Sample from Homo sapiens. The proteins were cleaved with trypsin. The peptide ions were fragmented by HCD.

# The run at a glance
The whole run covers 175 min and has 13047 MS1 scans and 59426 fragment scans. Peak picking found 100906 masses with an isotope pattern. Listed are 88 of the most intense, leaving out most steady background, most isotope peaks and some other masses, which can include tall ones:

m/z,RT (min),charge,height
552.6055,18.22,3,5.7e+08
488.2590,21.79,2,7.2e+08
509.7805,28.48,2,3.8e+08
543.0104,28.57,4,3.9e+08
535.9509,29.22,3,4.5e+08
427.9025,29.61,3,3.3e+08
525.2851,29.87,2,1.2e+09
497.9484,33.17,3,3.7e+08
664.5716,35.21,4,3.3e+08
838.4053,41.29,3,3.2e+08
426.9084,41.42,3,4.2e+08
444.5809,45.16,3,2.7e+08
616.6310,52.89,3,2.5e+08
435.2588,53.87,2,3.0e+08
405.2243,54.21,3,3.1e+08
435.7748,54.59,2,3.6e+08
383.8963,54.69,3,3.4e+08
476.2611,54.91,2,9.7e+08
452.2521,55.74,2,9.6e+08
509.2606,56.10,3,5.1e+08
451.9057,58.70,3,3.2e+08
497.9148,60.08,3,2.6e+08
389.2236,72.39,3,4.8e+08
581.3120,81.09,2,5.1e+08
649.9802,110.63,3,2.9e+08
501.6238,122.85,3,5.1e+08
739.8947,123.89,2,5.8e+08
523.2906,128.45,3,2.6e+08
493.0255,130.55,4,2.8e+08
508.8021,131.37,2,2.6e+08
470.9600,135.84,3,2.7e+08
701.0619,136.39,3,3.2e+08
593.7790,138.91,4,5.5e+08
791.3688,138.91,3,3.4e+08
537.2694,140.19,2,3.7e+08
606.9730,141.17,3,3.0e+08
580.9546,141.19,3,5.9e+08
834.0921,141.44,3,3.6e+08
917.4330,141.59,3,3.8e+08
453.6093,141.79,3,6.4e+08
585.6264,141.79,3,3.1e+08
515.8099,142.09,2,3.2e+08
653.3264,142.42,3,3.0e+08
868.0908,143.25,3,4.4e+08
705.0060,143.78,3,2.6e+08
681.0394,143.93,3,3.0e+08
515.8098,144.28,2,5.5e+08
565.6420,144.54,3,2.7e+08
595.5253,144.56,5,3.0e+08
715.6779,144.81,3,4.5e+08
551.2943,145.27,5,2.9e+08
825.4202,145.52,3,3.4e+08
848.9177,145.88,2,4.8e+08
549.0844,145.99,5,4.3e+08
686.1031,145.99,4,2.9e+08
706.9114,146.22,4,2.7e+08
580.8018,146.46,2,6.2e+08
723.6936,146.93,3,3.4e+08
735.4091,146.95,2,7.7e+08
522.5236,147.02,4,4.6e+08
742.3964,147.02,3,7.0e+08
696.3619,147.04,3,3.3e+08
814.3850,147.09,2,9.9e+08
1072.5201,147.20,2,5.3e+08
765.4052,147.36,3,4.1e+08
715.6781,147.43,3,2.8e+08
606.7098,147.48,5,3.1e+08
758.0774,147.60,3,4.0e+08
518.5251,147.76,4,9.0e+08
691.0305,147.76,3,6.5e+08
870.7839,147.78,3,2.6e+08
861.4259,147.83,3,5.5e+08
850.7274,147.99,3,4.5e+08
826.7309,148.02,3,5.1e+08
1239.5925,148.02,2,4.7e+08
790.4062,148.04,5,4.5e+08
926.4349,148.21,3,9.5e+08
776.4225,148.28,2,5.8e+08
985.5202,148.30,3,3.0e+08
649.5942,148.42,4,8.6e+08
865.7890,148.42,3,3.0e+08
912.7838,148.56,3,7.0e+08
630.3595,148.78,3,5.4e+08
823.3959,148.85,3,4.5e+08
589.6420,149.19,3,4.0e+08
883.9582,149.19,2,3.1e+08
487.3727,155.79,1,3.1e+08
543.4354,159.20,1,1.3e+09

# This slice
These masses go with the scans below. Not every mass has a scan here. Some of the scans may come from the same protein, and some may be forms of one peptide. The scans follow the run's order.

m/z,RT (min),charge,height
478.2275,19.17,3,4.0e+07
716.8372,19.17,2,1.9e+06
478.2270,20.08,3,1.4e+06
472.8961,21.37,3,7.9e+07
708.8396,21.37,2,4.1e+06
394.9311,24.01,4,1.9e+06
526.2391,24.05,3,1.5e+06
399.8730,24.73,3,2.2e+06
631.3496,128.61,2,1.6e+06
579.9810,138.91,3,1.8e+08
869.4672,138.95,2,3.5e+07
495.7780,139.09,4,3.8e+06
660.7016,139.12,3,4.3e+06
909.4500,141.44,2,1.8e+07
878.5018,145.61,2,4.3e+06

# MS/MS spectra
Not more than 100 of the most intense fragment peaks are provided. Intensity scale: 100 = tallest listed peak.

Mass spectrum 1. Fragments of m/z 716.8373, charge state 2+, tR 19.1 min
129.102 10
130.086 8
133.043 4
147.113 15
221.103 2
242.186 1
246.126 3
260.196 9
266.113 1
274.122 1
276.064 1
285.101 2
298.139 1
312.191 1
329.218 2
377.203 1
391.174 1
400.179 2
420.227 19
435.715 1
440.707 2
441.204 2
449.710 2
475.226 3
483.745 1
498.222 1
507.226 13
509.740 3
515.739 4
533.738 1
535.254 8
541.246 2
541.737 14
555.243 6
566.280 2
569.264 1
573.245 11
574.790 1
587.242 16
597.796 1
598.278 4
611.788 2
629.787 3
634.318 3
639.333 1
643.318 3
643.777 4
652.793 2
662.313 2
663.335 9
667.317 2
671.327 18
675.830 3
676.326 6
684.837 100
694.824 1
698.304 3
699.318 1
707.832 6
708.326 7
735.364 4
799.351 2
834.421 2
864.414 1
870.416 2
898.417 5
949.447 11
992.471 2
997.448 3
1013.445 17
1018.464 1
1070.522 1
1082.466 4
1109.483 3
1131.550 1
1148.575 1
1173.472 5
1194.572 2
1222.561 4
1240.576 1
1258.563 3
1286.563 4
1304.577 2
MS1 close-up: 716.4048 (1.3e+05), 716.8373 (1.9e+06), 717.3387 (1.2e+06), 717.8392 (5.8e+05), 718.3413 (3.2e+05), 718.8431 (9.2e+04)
Annotation: 147.11: y_1 +K, 260.20: y_2 +L, 420.23: y_3 +C(cam), 535.25: y_4 +D, 634.32: y_5 +V, 735.36: y_6 +T, 864.41: y_7 +E, 992.47: y_8 +Q, 1148.58: y_9 +R, 574.79: y_9++, 643.32: y_10++ +H, 285.10: b_2 +M(ox)H, 441.20: b_3 +R, 569.26: b_4 +Q, 698.30: b_5 +E, 799.35: b_6 +T, 400.18: b_6++, 898.42: b_7 +V, 449.71: b_7++, 1013.45: b_8 +D, 507.23: b_8++, 1173.47: b_9 +C(cam), 587.24: b_9++, 1286.56: b_10 +L, 643.78: b_10++, 129.10: y_1-H2O, 130.09: y_1-NH3, 242.19: y_2-H2O, 1131.55: y_9-NH3, 566.28: y_9-NH3++, 221.10: b_2-CH4SO, 377.20: b_3-CH4SO, 391.17: b_6-H2O++, 834.42: b_7-CH4SO, 440.71: b_7-H2O++, 949.45: b_8-CH4SO, 498.22: b_8-H2O++, 1109.48: b_9-CH4SO, 1222.56: b_10-CH4SO, 1258.56: a_10, 684.84: precursor-CH4SO++, 707.83: precursor-H2O++, 708.33: precursor-NH3++, 133.04: C(cam) immonium
Ranked matches: {"M(ox)HRQETVDC(cam)LK": 0.99}
From: Calcium/calmodulin-dependent protein kinase type II subunit alpha (CAMK2A, Q9UQM7) (or a close relative)

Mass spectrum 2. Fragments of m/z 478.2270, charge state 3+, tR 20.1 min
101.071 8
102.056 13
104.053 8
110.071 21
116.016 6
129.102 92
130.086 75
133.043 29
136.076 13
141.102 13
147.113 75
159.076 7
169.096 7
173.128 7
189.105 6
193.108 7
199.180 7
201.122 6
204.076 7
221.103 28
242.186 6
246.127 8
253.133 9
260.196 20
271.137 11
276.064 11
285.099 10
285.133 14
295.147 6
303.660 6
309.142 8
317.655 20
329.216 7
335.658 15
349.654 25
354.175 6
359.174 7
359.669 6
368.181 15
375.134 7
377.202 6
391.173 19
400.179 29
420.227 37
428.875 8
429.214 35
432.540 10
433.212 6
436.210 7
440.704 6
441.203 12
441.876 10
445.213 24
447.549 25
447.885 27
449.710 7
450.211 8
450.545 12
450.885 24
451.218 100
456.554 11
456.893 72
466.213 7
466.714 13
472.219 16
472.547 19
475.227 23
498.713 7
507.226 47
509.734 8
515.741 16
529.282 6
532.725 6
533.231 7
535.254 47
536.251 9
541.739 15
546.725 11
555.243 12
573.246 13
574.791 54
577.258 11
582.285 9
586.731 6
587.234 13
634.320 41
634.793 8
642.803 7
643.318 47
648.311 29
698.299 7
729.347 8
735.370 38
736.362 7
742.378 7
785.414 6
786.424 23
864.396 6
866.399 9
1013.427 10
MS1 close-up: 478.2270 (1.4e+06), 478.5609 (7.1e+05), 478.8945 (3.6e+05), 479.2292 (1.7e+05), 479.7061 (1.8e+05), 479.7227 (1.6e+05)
The same neutral mass as scan 1, at another charge. Shared peaks include scan 1's y_1, y_2, y_3, y_4, y_5, y_6, y_9++ and y_10++.
Annotation: 147.11: y_1 +K, 260.20: y_2 +L, 420.23: y_3 +C(cam), 535.25: y_4 +D, 634.32: y_5 +V, 735.37: y_6 +T, 574.79: y_9++ +RQE, 643.32: y_10++ +H, 429.21: y_10+++, 285.10: b_2 +M(ox)H, 441.20: b_3 +R, 221.10: b_3++, 285.13: b_4++ +Q, 698.30: b_5 +E, 349.65: b_5++, 400.18: b_6++ +T, 449.71: b_7++ +V, 1013.43: b_8 +D, 507.23: b_8++, 587.23: b_9++ +C(cam), 129.10: y_1-H2O, 130.09: y_1-NH3, 242.19: y_2-H2O, 359.67: y_6-NH3++, 377.20: b_3-CH4SO, 391.17: b_6-H2O++, 440.70: b_7-H2O++, 498.71: b_8-NH3++, 456.89: precursor-CH4SO+++, 472.22: precursor-H2O+++, 472.55: precursor-NH3+++, 173.13: internal TV-CO, 201.12: internal TV, 276.06: internal DC(cam), 375.13: internal VDC(cam), 101.07: Q immonium, 102.06: E immonium, 104.05: M immonium, 110.07: H immonium, 133.04: C(cam) immonium, 450.21: b_7++ M+1
Ranked matches: {"M(ox)HRQETVDC(cam)LK": 0.99}
From: Calcium/calmodulin-dependent protein kinase type II subunit alpha (CAMK2A, Q9UQM7) (or a close relative)

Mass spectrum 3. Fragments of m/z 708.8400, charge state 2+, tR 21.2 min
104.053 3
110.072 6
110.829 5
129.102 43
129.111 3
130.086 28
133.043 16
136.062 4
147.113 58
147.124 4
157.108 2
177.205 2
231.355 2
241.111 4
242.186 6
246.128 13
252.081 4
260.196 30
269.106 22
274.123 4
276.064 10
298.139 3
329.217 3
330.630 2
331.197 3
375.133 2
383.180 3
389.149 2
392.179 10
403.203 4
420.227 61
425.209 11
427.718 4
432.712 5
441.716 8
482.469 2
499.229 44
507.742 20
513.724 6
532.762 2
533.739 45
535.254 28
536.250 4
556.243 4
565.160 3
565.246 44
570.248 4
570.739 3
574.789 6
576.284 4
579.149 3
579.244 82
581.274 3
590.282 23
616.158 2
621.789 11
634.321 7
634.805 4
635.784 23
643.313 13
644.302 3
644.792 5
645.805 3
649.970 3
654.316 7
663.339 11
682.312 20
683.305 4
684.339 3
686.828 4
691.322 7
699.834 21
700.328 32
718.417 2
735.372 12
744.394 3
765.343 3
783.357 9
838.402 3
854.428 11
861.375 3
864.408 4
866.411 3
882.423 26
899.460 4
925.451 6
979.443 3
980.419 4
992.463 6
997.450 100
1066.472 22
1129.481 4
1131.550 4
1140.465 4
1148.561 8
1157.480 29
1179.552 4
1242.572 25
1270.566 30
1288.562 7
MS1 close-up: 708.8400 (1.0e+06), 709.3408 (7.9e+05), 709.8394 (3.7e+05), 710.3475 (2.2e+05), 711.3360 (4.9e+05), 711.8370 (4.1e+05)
Relative to scan 2, the neutral mass is about 15.99 Da lighter. Shared peaks include that scan's y_1, y_2, y_3, y_4, y_5, y_6, y_9++ and y_10++. Shifted by that mass, divided by the ion's charge: that scan's b_2 to 269.11, b_3 to 425.21, b_5 to 682.31, b_6++ to 392.18, b_7++ to 441.72.
Annotation: 147.11: y_1 +K, 260.20: y_2 +L, 420.23: y_3 +C(cam), 535.25: y_4 +D, 634.32: y_5 +V, 735.37: y_6 +T, 864.41: y_7 +E, 432.71: y_7++, 992.46: y_8 +Q, 1148.56: y_9 +R, 574.79: y_9++, 643.31: y_10++ +H, 269.11: b_2 +MH, 425.21: b_3 +R, 682.31: b_5 +QE, 783.36: b_6 +T, 392.18: b_6++, 882.42: b_7 +V, 441.72: b_7++, 997.45: b_8 +D, 499.23: b_8++, 1157.48: b_9 +C(cam), 579.24: b_9++, 1270.57: b_10 +L, 635.78: b_10++, 129.10: y_1-H2O, 130.09: y_1-NH3, 242.19: y_2-H2O, 403.20: y_3-NH3, 1131.55: y_9-NH3, 634.81: y_10-NH3++, 765.34: b_6-H2O, 383.18: b_6-H2O++, 979.44: b_8-H2O, 980.42: b_8-NH3, 241.11: a_2, 654.32: a_5, 854.43: a_7, 1129.48: a_9, 1242.57: a_10, 699.83: precursor-H2O++, 700.33: precursor-NH3++, 246.13: internal C(cam)L-CO, 274.12: internal C(cam)L, 276.06: internal DC(cam), 375.13: internal VDC(cam), 389.15: internal DC(cam)L, 104.05: M immonium, 110.07: H immonium, 133.04: C(cam) immonium
Ranked matches: {"MHRQETVDC(cam)LK": 0.99}
From: Calcium/calmodulin-dependent protein kinase type II subunit alpha (CAMK2A, Q9UQM7) (or a close relative)

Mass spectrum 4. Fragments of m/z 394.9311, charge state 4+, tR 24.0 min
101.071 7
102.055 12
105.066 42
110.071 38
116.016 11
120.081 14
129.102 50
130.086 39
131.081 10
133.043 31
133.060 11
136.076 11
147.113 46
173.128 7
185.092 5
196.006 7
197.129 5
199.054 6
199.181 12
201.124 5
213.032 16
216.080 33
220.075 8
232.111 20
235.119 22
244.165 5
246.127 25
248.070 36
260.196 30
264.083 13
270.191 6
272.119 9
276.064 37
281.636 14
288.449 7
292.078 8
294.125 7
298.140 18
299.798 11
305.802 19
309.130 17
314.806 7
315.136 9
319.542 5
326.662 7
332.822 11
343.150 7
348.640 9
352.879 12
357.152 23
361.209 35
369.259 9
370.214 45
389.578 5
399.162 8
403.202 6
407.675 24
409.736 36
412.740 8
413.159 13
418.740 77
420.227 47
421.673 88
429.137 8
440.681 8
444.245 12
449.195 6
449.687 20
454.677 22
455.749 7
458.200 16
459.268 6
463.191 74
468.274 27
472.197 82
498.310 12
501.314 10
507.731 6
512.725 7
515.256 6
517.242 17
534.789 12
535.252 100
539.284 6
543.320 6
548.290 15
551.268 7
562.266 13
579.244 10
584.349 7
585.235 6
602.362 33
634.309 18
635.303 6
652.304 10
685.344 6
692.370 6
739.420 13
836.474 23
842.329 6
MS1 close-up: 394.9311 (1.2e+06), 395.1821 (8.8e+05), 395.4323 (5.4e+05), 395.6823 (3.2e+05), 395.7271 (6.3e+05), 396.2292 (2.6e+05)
Compared with scan 3, the neutral mass is about 160.03 Da heavier. Shared peaks include scan 3's y_1, y_2, y_3 and y_4. Shifted by that mass, divided by the ion's charge: scan 3's b_2 to 429.14 (b_3 here), b_3 to 585.24 (b_4 here), b_6++ to 472.20 (b_7++ here), b_8++ to 579.24 (b_9++ here).
Annotation: 147.11: y_1 +K, 260.20: y_2 +L, 420.23: y_3 +C(cam), 535.25: y_4 +D, 292.08: b_2 +C(cam)M, 429.14: b_3 +H, 585.24: b_4 +R, 357.15: b_5++ +Q, 421.67: b_6++ +E, 472.20: b_7++ +T, 315.14: b_7+++, 579.24: b_9++ +VD, 129.10: y_1-H2O, 130.09: y_1-NH3, 403.20: y_3-NH3, 517.24: y_4-H2O, 634.31: y_10-H2O++, 348.64: b_5-NH3++, 413.16: b_6-NH3++, 463.19: b_7-H2O++, 512.73: b_8-H2O++, 133.04: a_1, 264.08: a_2, 515.26: internal RQET, 551.27: internal HRQE, 101.07: Q immonium, 102.06: E immonium, 110.07: H immonium
Ranked matches: {"C(cam)MHRQETVDC(cam)LK": 0.99}
From: Calcium/calmodulin-dependent protein kinase type II subunit alpha (CAMK2A, Q9UQM7)

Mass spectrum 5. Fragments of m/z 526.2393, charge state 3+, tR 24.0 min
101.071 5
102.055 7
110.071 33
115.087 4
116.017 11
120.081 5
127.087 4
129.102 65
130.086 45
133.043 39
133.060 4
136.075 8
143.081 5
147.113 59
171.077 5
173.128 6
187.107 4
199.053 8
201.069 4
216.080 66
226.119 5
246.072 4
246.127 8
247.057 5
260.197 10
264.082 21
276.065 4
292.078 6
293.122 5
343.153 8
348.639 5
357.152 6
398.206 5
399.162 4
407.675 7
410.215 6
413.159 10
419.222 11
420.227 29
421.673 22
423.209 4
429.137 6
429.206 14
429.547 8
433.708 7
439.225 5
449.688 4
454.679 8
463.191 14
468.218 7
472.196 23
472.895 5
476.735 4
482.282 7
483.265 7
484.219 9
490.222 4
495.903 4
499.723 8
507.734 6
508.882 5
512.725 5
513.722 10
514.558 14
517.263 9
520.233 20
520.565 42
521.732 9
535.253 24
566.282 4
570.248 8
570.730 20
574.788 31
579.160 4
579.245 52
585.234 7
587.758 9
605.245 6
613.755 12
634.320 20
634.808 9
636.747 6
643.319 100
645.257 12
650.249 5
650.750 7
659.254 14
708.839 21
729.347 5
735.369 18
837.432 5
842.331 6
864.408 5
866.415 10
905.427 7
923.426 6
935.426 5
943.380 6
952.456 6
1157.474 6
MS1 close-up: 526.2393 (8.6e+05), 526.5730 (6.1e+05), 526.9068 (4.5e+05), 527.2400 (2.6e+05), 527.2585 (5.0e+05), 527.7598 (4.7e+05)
Same neutral mass as scan 4, in a different charge state and at about the same time. Recurring here: that scan's b_5++, b_6++, b_7++, b_9++, y_1, y_2, y_3 and y_4.
Annotation: 147.11: y_1 +K, 260.20: y_2 +L, 420.23: y_3 +C(cam), 535.25: y_4 +D, 634.32: y_5 +V, 735.37: y_6 +T, 864.41: y_7 +E, 574.79: y_9++ +RQ, 643.32: y_10++ +H, 708.84: y_11++ +M, 472.90: y_11+++, 292.08: b_2 +C(cam)M, 429.14: b_3 +H, 585.23: b_4 +R, 293.12: b_4++, 357.15: b_5++ +Q, 842.33: b_6 +E, 421.67: b_6++, 943.38: b_7 +T, 472.20: b_7++, 521.73: b_8++ +V, 1157.47: b_9 +D, 579.25: b_9++, 659.25: b_10++ +C(cam), 129.10: y_1-H2O, 130.09: y_1-NH3, 566.28: y_9-NH3++, 634.81: y_10-NH3++, 348.64: b_5-NH3++, 413.16: b_6-NH3++, 463.19: b_7-H2O++, 512.73: b_8-H2O++, 570.73: b_9-NH3++, 650.25: b_10-H2O++, 650.75: b_10-NH3++, 133.04: a_1, 264.08: a_2, 520.23: precursor-H2O+++, 520.57: precursor-NH3+++, 276.07: internal DC(cam), 101.07: Q immonium, 102.06: E immonium, 110.07: H immonium
Ranked matches: {"C(cam)MHRQETVDC(cam)LK": 0.99}
From: Calcium/calmodulin-dependent protein kinase type II subunit alpha (CAMK2A, Q9UQM7)

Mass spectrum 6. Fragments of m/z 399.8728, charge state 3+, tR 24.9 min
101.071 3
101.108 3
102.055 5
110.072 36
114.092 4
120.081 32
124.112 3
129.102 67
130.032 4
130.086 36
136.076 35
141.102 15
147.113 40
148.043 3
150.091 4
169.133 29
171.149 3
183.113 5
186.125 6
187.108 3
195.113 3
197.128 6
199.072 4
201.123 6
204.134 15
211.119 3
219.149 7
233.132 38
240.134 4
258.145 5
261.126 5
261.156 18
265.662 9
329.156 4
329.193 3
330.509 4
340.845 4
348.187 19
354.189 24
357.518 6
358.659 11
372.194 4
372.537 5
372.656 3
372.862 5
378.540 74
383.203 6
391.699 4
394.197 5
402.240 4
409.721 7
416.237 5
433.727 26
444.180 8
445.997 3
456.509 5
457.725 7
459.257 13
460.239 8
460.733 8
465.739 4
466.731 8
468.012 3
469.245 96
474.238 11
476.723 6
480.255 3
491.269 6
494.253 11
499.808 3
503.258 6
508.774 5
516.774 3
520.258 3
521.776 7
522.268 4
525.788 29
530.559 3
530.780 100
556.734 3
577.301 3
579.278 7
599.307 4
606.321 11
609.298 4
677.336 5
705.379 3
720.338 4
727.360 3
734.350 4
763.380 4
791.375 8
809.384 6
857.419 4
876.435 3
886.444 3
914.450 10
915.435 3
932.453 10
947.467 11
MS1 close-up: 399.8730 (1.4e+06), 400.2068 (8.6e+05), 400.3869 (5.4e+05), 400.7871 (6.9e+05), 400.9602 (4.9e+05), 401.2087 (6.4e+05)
Annotation: 147.11: y_1 +K, 204.13: y_2 +G, 261.16: y_3 +G, 348.19: y_4 +S, 609.30: y_6 +NF, 383.20: y_7++ +R, 433.73: y_8++ +T, 469.25: y_9++ +A, 525.79: y_10++ +L, 261.13: b_2 +M(ox)L, 129.10: y_1-H2O, 130.09: y_1-NH3, 186.13: y_2-H2O, 187.11: y_2-NH3, 460.24: y_9-H2O++, 460.73: y_9-NH3++, 197.13: b_2-CH4SO, 233.13: a_2, 378.54: precursor-CH4SO+++, 394.20: precursor-NH3+++, 599.31: precursor++, 329.19: internal ATR, 101.11: K immonium, 120.08: F immonium
Ranked matches: {"M(ox)LATRNFSGGK": 0.99}
From: Calcium/calmodulin-dependent protein kinase type II subunit alpha (CAMK2A, Q9UQM7)

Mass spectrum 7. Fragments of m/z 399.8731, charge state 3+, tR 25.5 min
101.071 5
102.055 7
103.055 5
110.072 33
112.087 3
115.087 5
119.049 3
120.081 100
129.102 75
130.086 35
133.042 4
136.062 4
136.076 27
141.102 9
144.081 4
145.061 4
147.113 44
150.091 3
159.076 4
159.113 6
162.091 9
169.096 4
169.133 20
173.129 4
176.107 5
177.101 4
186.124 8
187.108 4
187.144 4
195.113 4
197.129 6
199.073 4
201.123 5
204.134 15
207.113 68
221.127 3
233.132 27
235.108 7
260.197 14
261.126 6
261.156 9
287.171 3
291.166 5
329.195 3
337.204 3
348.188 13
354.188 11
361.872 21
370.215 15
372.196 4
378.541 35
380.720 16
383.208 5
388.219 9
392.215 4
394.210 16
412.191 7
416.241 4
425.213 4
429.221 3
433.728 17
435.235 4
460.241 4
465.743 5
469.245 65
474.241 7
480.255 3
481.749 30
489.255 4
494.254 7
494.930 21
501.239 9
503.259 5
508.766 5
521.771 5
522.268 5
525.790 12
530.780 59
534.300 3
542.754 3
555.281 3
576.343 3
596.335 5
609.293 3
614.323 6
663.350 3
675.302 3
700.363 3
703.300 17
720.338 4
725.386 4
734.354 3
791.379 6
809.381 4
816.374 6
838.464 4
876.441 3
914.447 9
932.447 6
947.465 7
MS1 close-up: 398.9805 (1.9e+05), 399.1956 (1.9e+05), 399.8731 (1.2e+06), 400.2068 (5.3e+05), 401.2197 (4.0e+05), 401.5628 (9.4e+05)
The same precursor as scan 6. Recurring here: that scan's y_2, y_3, y_4, y_6, y_7++, y_8++, y_9++ and y_10++.
Annotation: 147.11: y_1 +K, 204.13: y_2 +G, 261.16: y_3 +G, 348.19: y_4 +S, 609.29: y_6 +NF, 383.21: y_7++ +R, 433.73: y_8++ +T, 469.25: y_9++ +A, 525.79: y_10++ +L, 261.13: b_2 +M(ox)L, 129.10: y_1-H2O, 130.09: y_1-NH3, 186.12: y_2-H2O, 187.11: y_2-NH3, 425.21: y_8-NH3++, 460.24: y_9-H2O++, 197.13: b_2-CH4SO, 233.13: a_2, 378.54: precursor-CH4SO+++, 329.20: internal ATR, 354.19: internal TRN-H2O, 372.20: internal TRN, 112.09: R-NH3 immonium, 120.08: F immonium
Ranked matches: {"M(ox)LATRNFSGGK": 0.99}
From: Calcium/calmodulin-dependent protein kinase type II subunit alpha (CAMK2A, Q9UQM7)

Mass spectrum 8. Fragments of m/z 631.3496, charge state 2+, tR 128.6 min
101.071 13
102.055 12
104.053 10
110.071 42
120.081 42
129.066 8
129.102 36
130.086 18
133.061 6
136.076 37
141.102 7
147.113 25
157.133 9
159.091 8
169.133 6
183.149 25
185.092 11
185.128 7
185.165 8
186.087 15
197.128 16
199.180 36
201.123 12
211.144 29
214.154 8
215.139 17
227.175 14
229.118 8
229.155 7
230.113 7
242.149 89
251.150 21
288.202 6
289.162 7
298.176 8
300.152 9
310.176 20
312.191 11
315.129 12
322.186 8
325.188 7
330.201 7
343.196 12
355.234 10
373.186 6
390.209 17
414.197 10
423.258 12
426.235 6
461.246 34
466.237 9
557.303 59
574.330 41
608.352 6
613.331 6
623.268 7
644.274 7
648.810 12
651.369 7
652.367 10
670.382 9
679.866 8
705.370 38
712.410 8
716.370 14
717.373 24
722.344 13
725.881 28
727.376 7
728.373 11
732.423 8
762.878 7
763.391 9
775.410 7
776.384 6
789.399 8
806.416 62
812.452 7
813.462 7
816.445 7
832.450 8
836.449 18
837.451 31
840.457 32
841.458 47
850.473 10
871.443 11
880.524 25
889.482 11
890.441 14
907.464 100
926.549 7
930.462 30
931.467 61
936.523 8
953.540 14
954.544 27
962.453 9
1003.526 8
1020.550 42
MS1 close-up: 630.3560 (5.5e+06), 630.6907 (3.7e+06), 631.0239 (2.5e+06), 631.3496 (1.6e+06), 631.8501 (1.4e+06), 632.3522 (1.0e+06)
Annotation: 133.06: y_1 +N, 289.16: y_2 +R, 390.21: y_3 +T, 461.25: y_4 +A, 574.33: y_5 +L, 705.37: y_6 +M, 806.42: y_7 +T, 907.46: y_8 +T, 1020.55: y_9 +L, 129.07: b_2 +GA, 242.15: b_3 +I, 355.23: b_4 +L, 373.19: y_3-NH3, 557.30: y_5-NH3, 890.44: y_8-NH3, 1003.53: y_9-NH3, 101.07: a_2, 214.15: a_3, 104.05: M immonium
Ranked matches: {"GAILTTMLATRN": 0.99}
From: Calcium/calmodulin-dependent protein kinase type II subunit alpha (CAMK2A, Q9UQM7) (or a close relative)

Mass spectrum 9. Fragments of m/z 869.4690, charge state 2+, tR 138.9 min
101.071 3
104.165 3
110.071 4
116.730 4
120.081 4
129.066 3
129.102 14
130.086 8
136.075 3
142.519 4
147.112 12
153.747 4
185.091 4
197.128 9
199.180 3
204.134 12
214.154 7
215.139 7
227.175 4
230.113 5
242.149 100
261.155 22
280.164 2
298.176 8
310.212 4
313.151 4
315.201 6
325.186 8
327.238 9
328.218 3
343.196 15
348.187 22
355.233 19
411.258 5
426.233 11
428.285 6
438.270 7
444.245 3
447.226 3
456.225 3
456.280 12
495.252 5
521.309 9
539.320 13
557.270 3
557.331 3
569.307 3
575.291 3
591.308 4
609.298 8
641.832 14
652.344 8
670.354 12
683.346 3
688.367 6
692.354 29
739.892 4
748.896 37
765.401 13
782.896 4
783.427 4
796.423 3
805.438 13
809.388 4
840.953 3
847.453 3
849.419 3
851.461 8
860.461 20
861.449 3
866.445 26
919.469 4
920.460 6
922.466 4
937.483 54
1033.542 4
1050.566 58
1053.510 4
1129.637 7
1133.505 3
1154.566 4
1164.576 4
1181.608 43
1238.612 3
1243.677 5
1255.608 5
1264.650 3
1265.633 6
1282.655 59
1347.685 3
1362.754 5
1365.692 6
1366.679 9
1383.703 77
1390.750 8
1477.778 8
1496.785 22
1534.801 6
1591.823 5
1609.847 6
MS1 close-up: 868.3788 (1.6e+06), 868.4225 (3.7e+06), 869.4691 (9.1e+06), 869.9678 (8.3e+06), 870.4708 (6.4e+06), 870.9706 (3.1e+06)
Against scan 8, this peptide measures about 476.24 Da heavier. Shared peaks include that scan's b_2, b_3 and b_4. Moved by the same mass: scan 8's y_1 to 609.30 (y_6 here), y_2 to 765.40 (y_7 here), y_3 to 866.45 (y_8 here), y_4 to 937.48 (y_9 here), y_5 to 1050.57 (y_10 here).
Annotation: 147.11: y_1 +K, 204.13: y_2 +G, 261.16: y_3 +G, 348.19: y_4 +S, 495.25: y_5 +F, 609.30: y_6 +N, 765.40: y_7 +R, 866.45: y_8 +T, 937.48: y_9 +A, 1050.57: y_10 +L, 1181.61: y_11 +M, 591.31: y_11++, 1282.66: y_12 +T, 641.83: y_12++, 1383.70: y_13 +T, 692.35: y_13++, 1496.79: y_14 +L, 748.90: y_14++, 805.44: y_15++ +I, 840.95: y_16++ +A, 129.07: b_2 +GA, 242.15: b_3 +I, 355.23: b_4 +L, 456.28: b_5 +T, 557.33: b_6 +T, 688.37: b_7 +M, 1129.64: b_11, 1243.68: b_12 +N, 1390.75: b_13 +F, 1477.78: b_14 +S, 1534.80: b_15 +G, 1591.82: b_16 +G, 129.10: y_1-H2O, 130.09: y_1-NH3, 849.42: y_8-NH3, 919.47: y_9-H2O, 920.46: y_9-NH3, 1033.54: y_10-NH3, 1164.58: y_11-NH3, 1264.65: y_12-H2O, 1265.63: y_12-NH3, 1365.69: y_13-H2O, 1366.68: y_13-NH3, 683.35: y_13-H2O++, 739.89: y_14-H2O++, 438.27: b_5-H2O, 539.32: b_6-H2O, 670.35: b_7-H2O, 101.07: a_2, 214.15: a_3, 327.24: a_4, 428.29: a_5, 1362.75: a_13, 860.46: precursor-H2O++, 197.13: internal LT-H2O, 199.18: internal IL-CO, 215.14: internal LT, 227.18: internal IL, 447.23: internal LTTM, 120.08: F immonium
Ranked matches: {"GAILTTMLATRNFSGGK": 0.99}
From: Calcium/calmodulin-dependent protein kinase type II subunit alpha (CAMK2A, Q9UQM7)

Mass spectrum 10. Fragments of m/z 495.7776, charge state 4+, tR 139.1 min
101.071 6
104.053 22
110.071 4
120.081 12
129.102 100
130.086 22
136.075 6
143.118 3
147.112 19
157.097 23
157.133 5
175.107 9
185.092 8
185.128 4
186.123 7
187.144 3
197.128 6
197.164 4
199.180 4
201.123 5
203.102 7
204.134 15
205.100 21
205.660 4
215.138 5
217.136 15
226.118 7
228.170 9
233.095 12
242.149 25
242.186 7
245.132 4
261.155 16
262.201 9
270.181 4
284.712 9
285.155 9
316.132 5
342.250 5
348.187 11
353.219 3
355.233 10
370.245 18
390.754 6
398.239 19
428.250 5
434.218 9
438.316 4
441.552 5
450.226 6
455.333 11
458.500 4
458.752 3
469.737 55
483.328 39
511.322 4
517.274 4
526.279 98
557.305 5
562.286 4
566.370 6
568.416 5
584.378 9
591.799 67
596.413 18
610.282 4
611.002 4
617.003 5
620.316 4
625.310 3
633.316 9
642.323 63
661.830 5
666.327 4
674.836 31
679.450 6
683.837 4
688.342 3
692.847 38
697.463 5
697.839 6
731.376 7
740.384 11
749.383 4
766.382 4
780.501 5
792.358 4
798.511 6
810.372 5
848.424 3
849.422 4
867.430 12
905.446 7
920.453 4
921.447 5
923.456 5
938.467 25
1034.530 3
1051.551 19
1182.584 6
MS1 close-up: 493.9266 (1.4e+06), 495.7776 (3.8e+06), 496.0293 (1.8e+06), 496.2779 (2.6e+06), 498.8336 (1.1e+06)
Compared with scan 9, the neutral mass is about 242.16 Da heavier. Shared peaks include scan 9's y_1, y_2, y_3 and y_4.
Annotation: 147.11: y_1 +K, 204.13: y_2 +G, 261.16: y_3 +G, 348.19: y_4 +S, 610.28: y_6 +N(deam)F, 766.38: y_7 +R, 867.43: y_8 +T, 434.22: y_8++, 938.47: y_9 +A, 469.74: y_9++, 1051.55: y_10 +L, 526.28: y_10++, 1182.58: y_11 +M, 591.80: y_11++, 642.32: y_12++ +T, 692.85: y_13++ +T, 749.38: y_14++ +L, 242.19: b_2 +LK, 370.25: b_4 +GA, 483.33: b_5 +I, 596.41: b_6 +L, 697.46: b_7 +T, 798.51: b_8 +T, 129.10: y_1-H2O, 130.09: y_1-NH3, 186.12: y_2-H2O, 849.42: y_8-H2O, 920.45: y_9-H2O, 921.45: y_9-NH3, 1034.53: y_10-NH3, 517.27: y_10-H2O++, 633.32: y_12-H2O++, 683.84: y_13-H2O++, 740.38: y_14-H2O++, 353.22: b_4-NH3, 679.45: b_7-H2O, 780.50: b_8-H2O, 390.75: b_8-H2O++, 342.25: a_4, 455.33: a_5, 568.42: a_6, 157.13: internal AI-CO, 175.11: internal TT-CO, 185.09: internal TT-H2O, 185.13: internal AI, 187.14: internal LT-CO, 197.13: internal LT-H2O, 203.10: internal TT, 205.10: internal TM-CO, 215.14: internal LT, 217.14: internal ML-CO, 233.10: internal TM, 242.15: internal GAI, 245.13: internal ML, 355.23: internal GAIL, 104.05: M immonium, 120.08: F immonium
Ranked matches: {"LKGAILTTMLATRN(deam)FSGGK": 0.95}
From: Calcium/calmodulin-dependent protein kinase type II subunit alpha (CAMK2A, Q9UQM7)

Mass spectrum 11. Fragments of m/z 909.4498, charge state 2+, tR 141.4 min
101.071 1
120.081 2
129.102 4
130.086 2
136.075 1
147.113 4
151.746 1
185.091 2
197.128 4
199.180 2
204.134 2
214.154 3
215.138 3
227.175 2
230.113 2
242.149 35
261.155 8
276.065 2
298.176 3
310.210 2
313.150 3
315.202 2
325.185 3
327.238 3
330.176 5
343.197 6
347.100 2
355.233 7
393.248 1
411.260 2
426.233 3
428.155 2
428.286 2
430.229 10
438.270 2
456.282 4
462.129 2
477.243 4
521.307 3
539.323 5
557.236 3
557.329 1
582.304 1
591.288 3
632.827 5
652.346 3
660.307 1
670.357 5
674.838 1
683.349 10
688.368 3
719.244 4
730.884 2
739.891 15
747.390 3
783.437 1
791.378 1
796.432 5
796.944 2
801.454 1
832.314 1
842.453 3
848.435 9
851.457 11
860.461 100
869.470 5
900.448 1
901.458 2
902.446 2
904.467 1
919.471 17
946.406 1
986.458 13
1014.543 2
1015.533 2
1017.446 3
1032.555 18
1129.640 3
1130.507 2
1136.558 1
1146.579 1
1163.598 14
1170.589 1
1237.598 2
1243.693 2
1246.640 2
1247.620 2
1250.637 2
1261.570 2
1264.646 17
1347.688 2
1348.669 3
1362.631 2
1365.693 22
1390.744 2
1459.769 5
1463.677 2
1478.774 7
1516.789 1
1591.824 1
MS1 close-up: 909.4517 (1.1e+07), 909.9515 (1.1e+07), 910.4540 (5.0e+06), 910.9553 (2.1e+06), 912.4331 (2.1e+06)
Compared with scan 9, the neutral mass is about 79.96 Da heavier. Recurring here: that scan's b_6, b_7, b_11, b_12, b_13, y_1, y_2 and y_3. Moved by the same mass: that scan's y_4 to 428.16, y_8 to 946.41, y_9 to 1017.45, y_11 to 1261.57, y_12 to 1362.63.
Annotation: 147.11: y_1 +K, 204.13: y_2 +G, 261.16: y_3 +G, 428.16: y_4 +S(ph), 946.41: y_8, 1017.45: y_9 +A, 1261.57: y_11 +ML, 1362.63: y_12 +T, 1463.68: y_13 +T, 242.15: b_3 +GAI, 355.23: b_4 +L, 456.28: b_5 +T, 557.33: b_6 +T, 688.37: b_7 +M, 801.45: b_8 +L, 1129.64: b_11 +ATR, 1243.69: b_12 +N, 1390.74: b_13 +F, 129.10: y_1-H2O, 130.09: y_1-NH3, 330.18: y_4-H3PO4, 477.24: y_5-H3PO4, 591.29: y_6-H3PO4, 747.39: y_7-H3PO4, 848.44: y_8-H3PO4, 919.47: y_9-H3PO4, 1032.56: y_10-H3PO4, 1163.60: y_11-H3PO4, 582.30: y_11-H3PO4++, 1264.65: y_12-H3PO4, 632.83: y_12-H3PO4++, 1365.69: y_13-H3PO4, 683.35: y_13-H3PO4++, 1478.77: y_14-H3PO4, 739.89: y_14-H3PO4++, 796.43: y_15-H3PO4++, 438.27: b_5-H2O, 539.32: b_6-H2O, 670.36: b_7-H2O, 783.44: b_8-H2O, 1459.77: b_14-H3PO4, 1516.79: b_15-H3PO4, 101.07: a_2, 214.15: a_3, 327.24: a_4, 428.29: a_5, 860.46: precursor-H3PO4++, 900.45: precursor-H2O++, 197.13: internal LT-H2O, 199.18: internal IL-CO, 215.14: internal LT, 227.18: internal IL, 120.08: F immonium
Ranked matches: {"GAILTTMLATRNFS(ph)GGK": 0.99}
From: Calcium/calmodulin-dependent protein kinase type II subunit alpha (CAMK2A, Q9UQM7)

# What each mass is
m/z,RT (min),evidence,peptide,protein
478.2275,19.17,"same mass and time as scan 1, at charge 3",M(ox)HRQETVDC(cam)LK,CAMK2A (or a close relative)
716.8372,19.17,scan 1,M(ox)HRQETVDC(cam)LK,CAMK2A (or a close relative)
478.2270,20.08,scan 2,M(ox)HRQETVDC(cam)LK,CAMK2A (or a close relative)
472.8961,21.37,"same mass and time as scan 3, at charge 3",MHRQETVDC(cam)LK,CAMK2A (or a close relative)
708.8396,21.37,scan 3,MHRQETVDC(cam)LK,CAMK2A (or a close relative)
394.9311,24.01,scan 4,C(cam)MHRQETVDC(cam)LK,CAMK2A
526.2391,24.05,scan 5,C(cam)MHRQETVDC(cam)LK,CAMK2A
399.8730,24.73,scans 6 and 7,M(ox)LATRNFSGGK,CAMK2A
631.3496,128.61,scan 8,GAILTTMLATRN,CAMK2A (or a close relative)
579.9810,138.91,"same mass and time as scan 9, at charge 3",GAILTTMLATRNFSGGK,CAMK2A
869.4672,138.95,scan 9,GAILTTMLATRNFSGGK,CAMK2A
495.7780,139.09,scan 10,LKGAILTTMLATRN(deam)FSGGK,CAMK2A
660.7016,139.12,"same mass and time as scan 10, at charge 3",LKGAILTTMLATRN(deam)FSGGK,CAMK2A
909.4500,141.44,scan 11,GAILTTMLATRNFS(ph)GGK,CAMK2A
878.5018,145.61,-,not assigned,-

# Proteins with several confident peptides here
- Scans 1, 2, 3, 4, 5, 6, 7, 8, 9, 10 and 11: 6 peptides of Calcium/calmodulin-dependent protein kinase type II subunit alpha (CAMK2A, Q9UQM7). These scans cover residues 280-291 and 299-317 of its 478 residues. 2 of the peptides could also come from a close relative.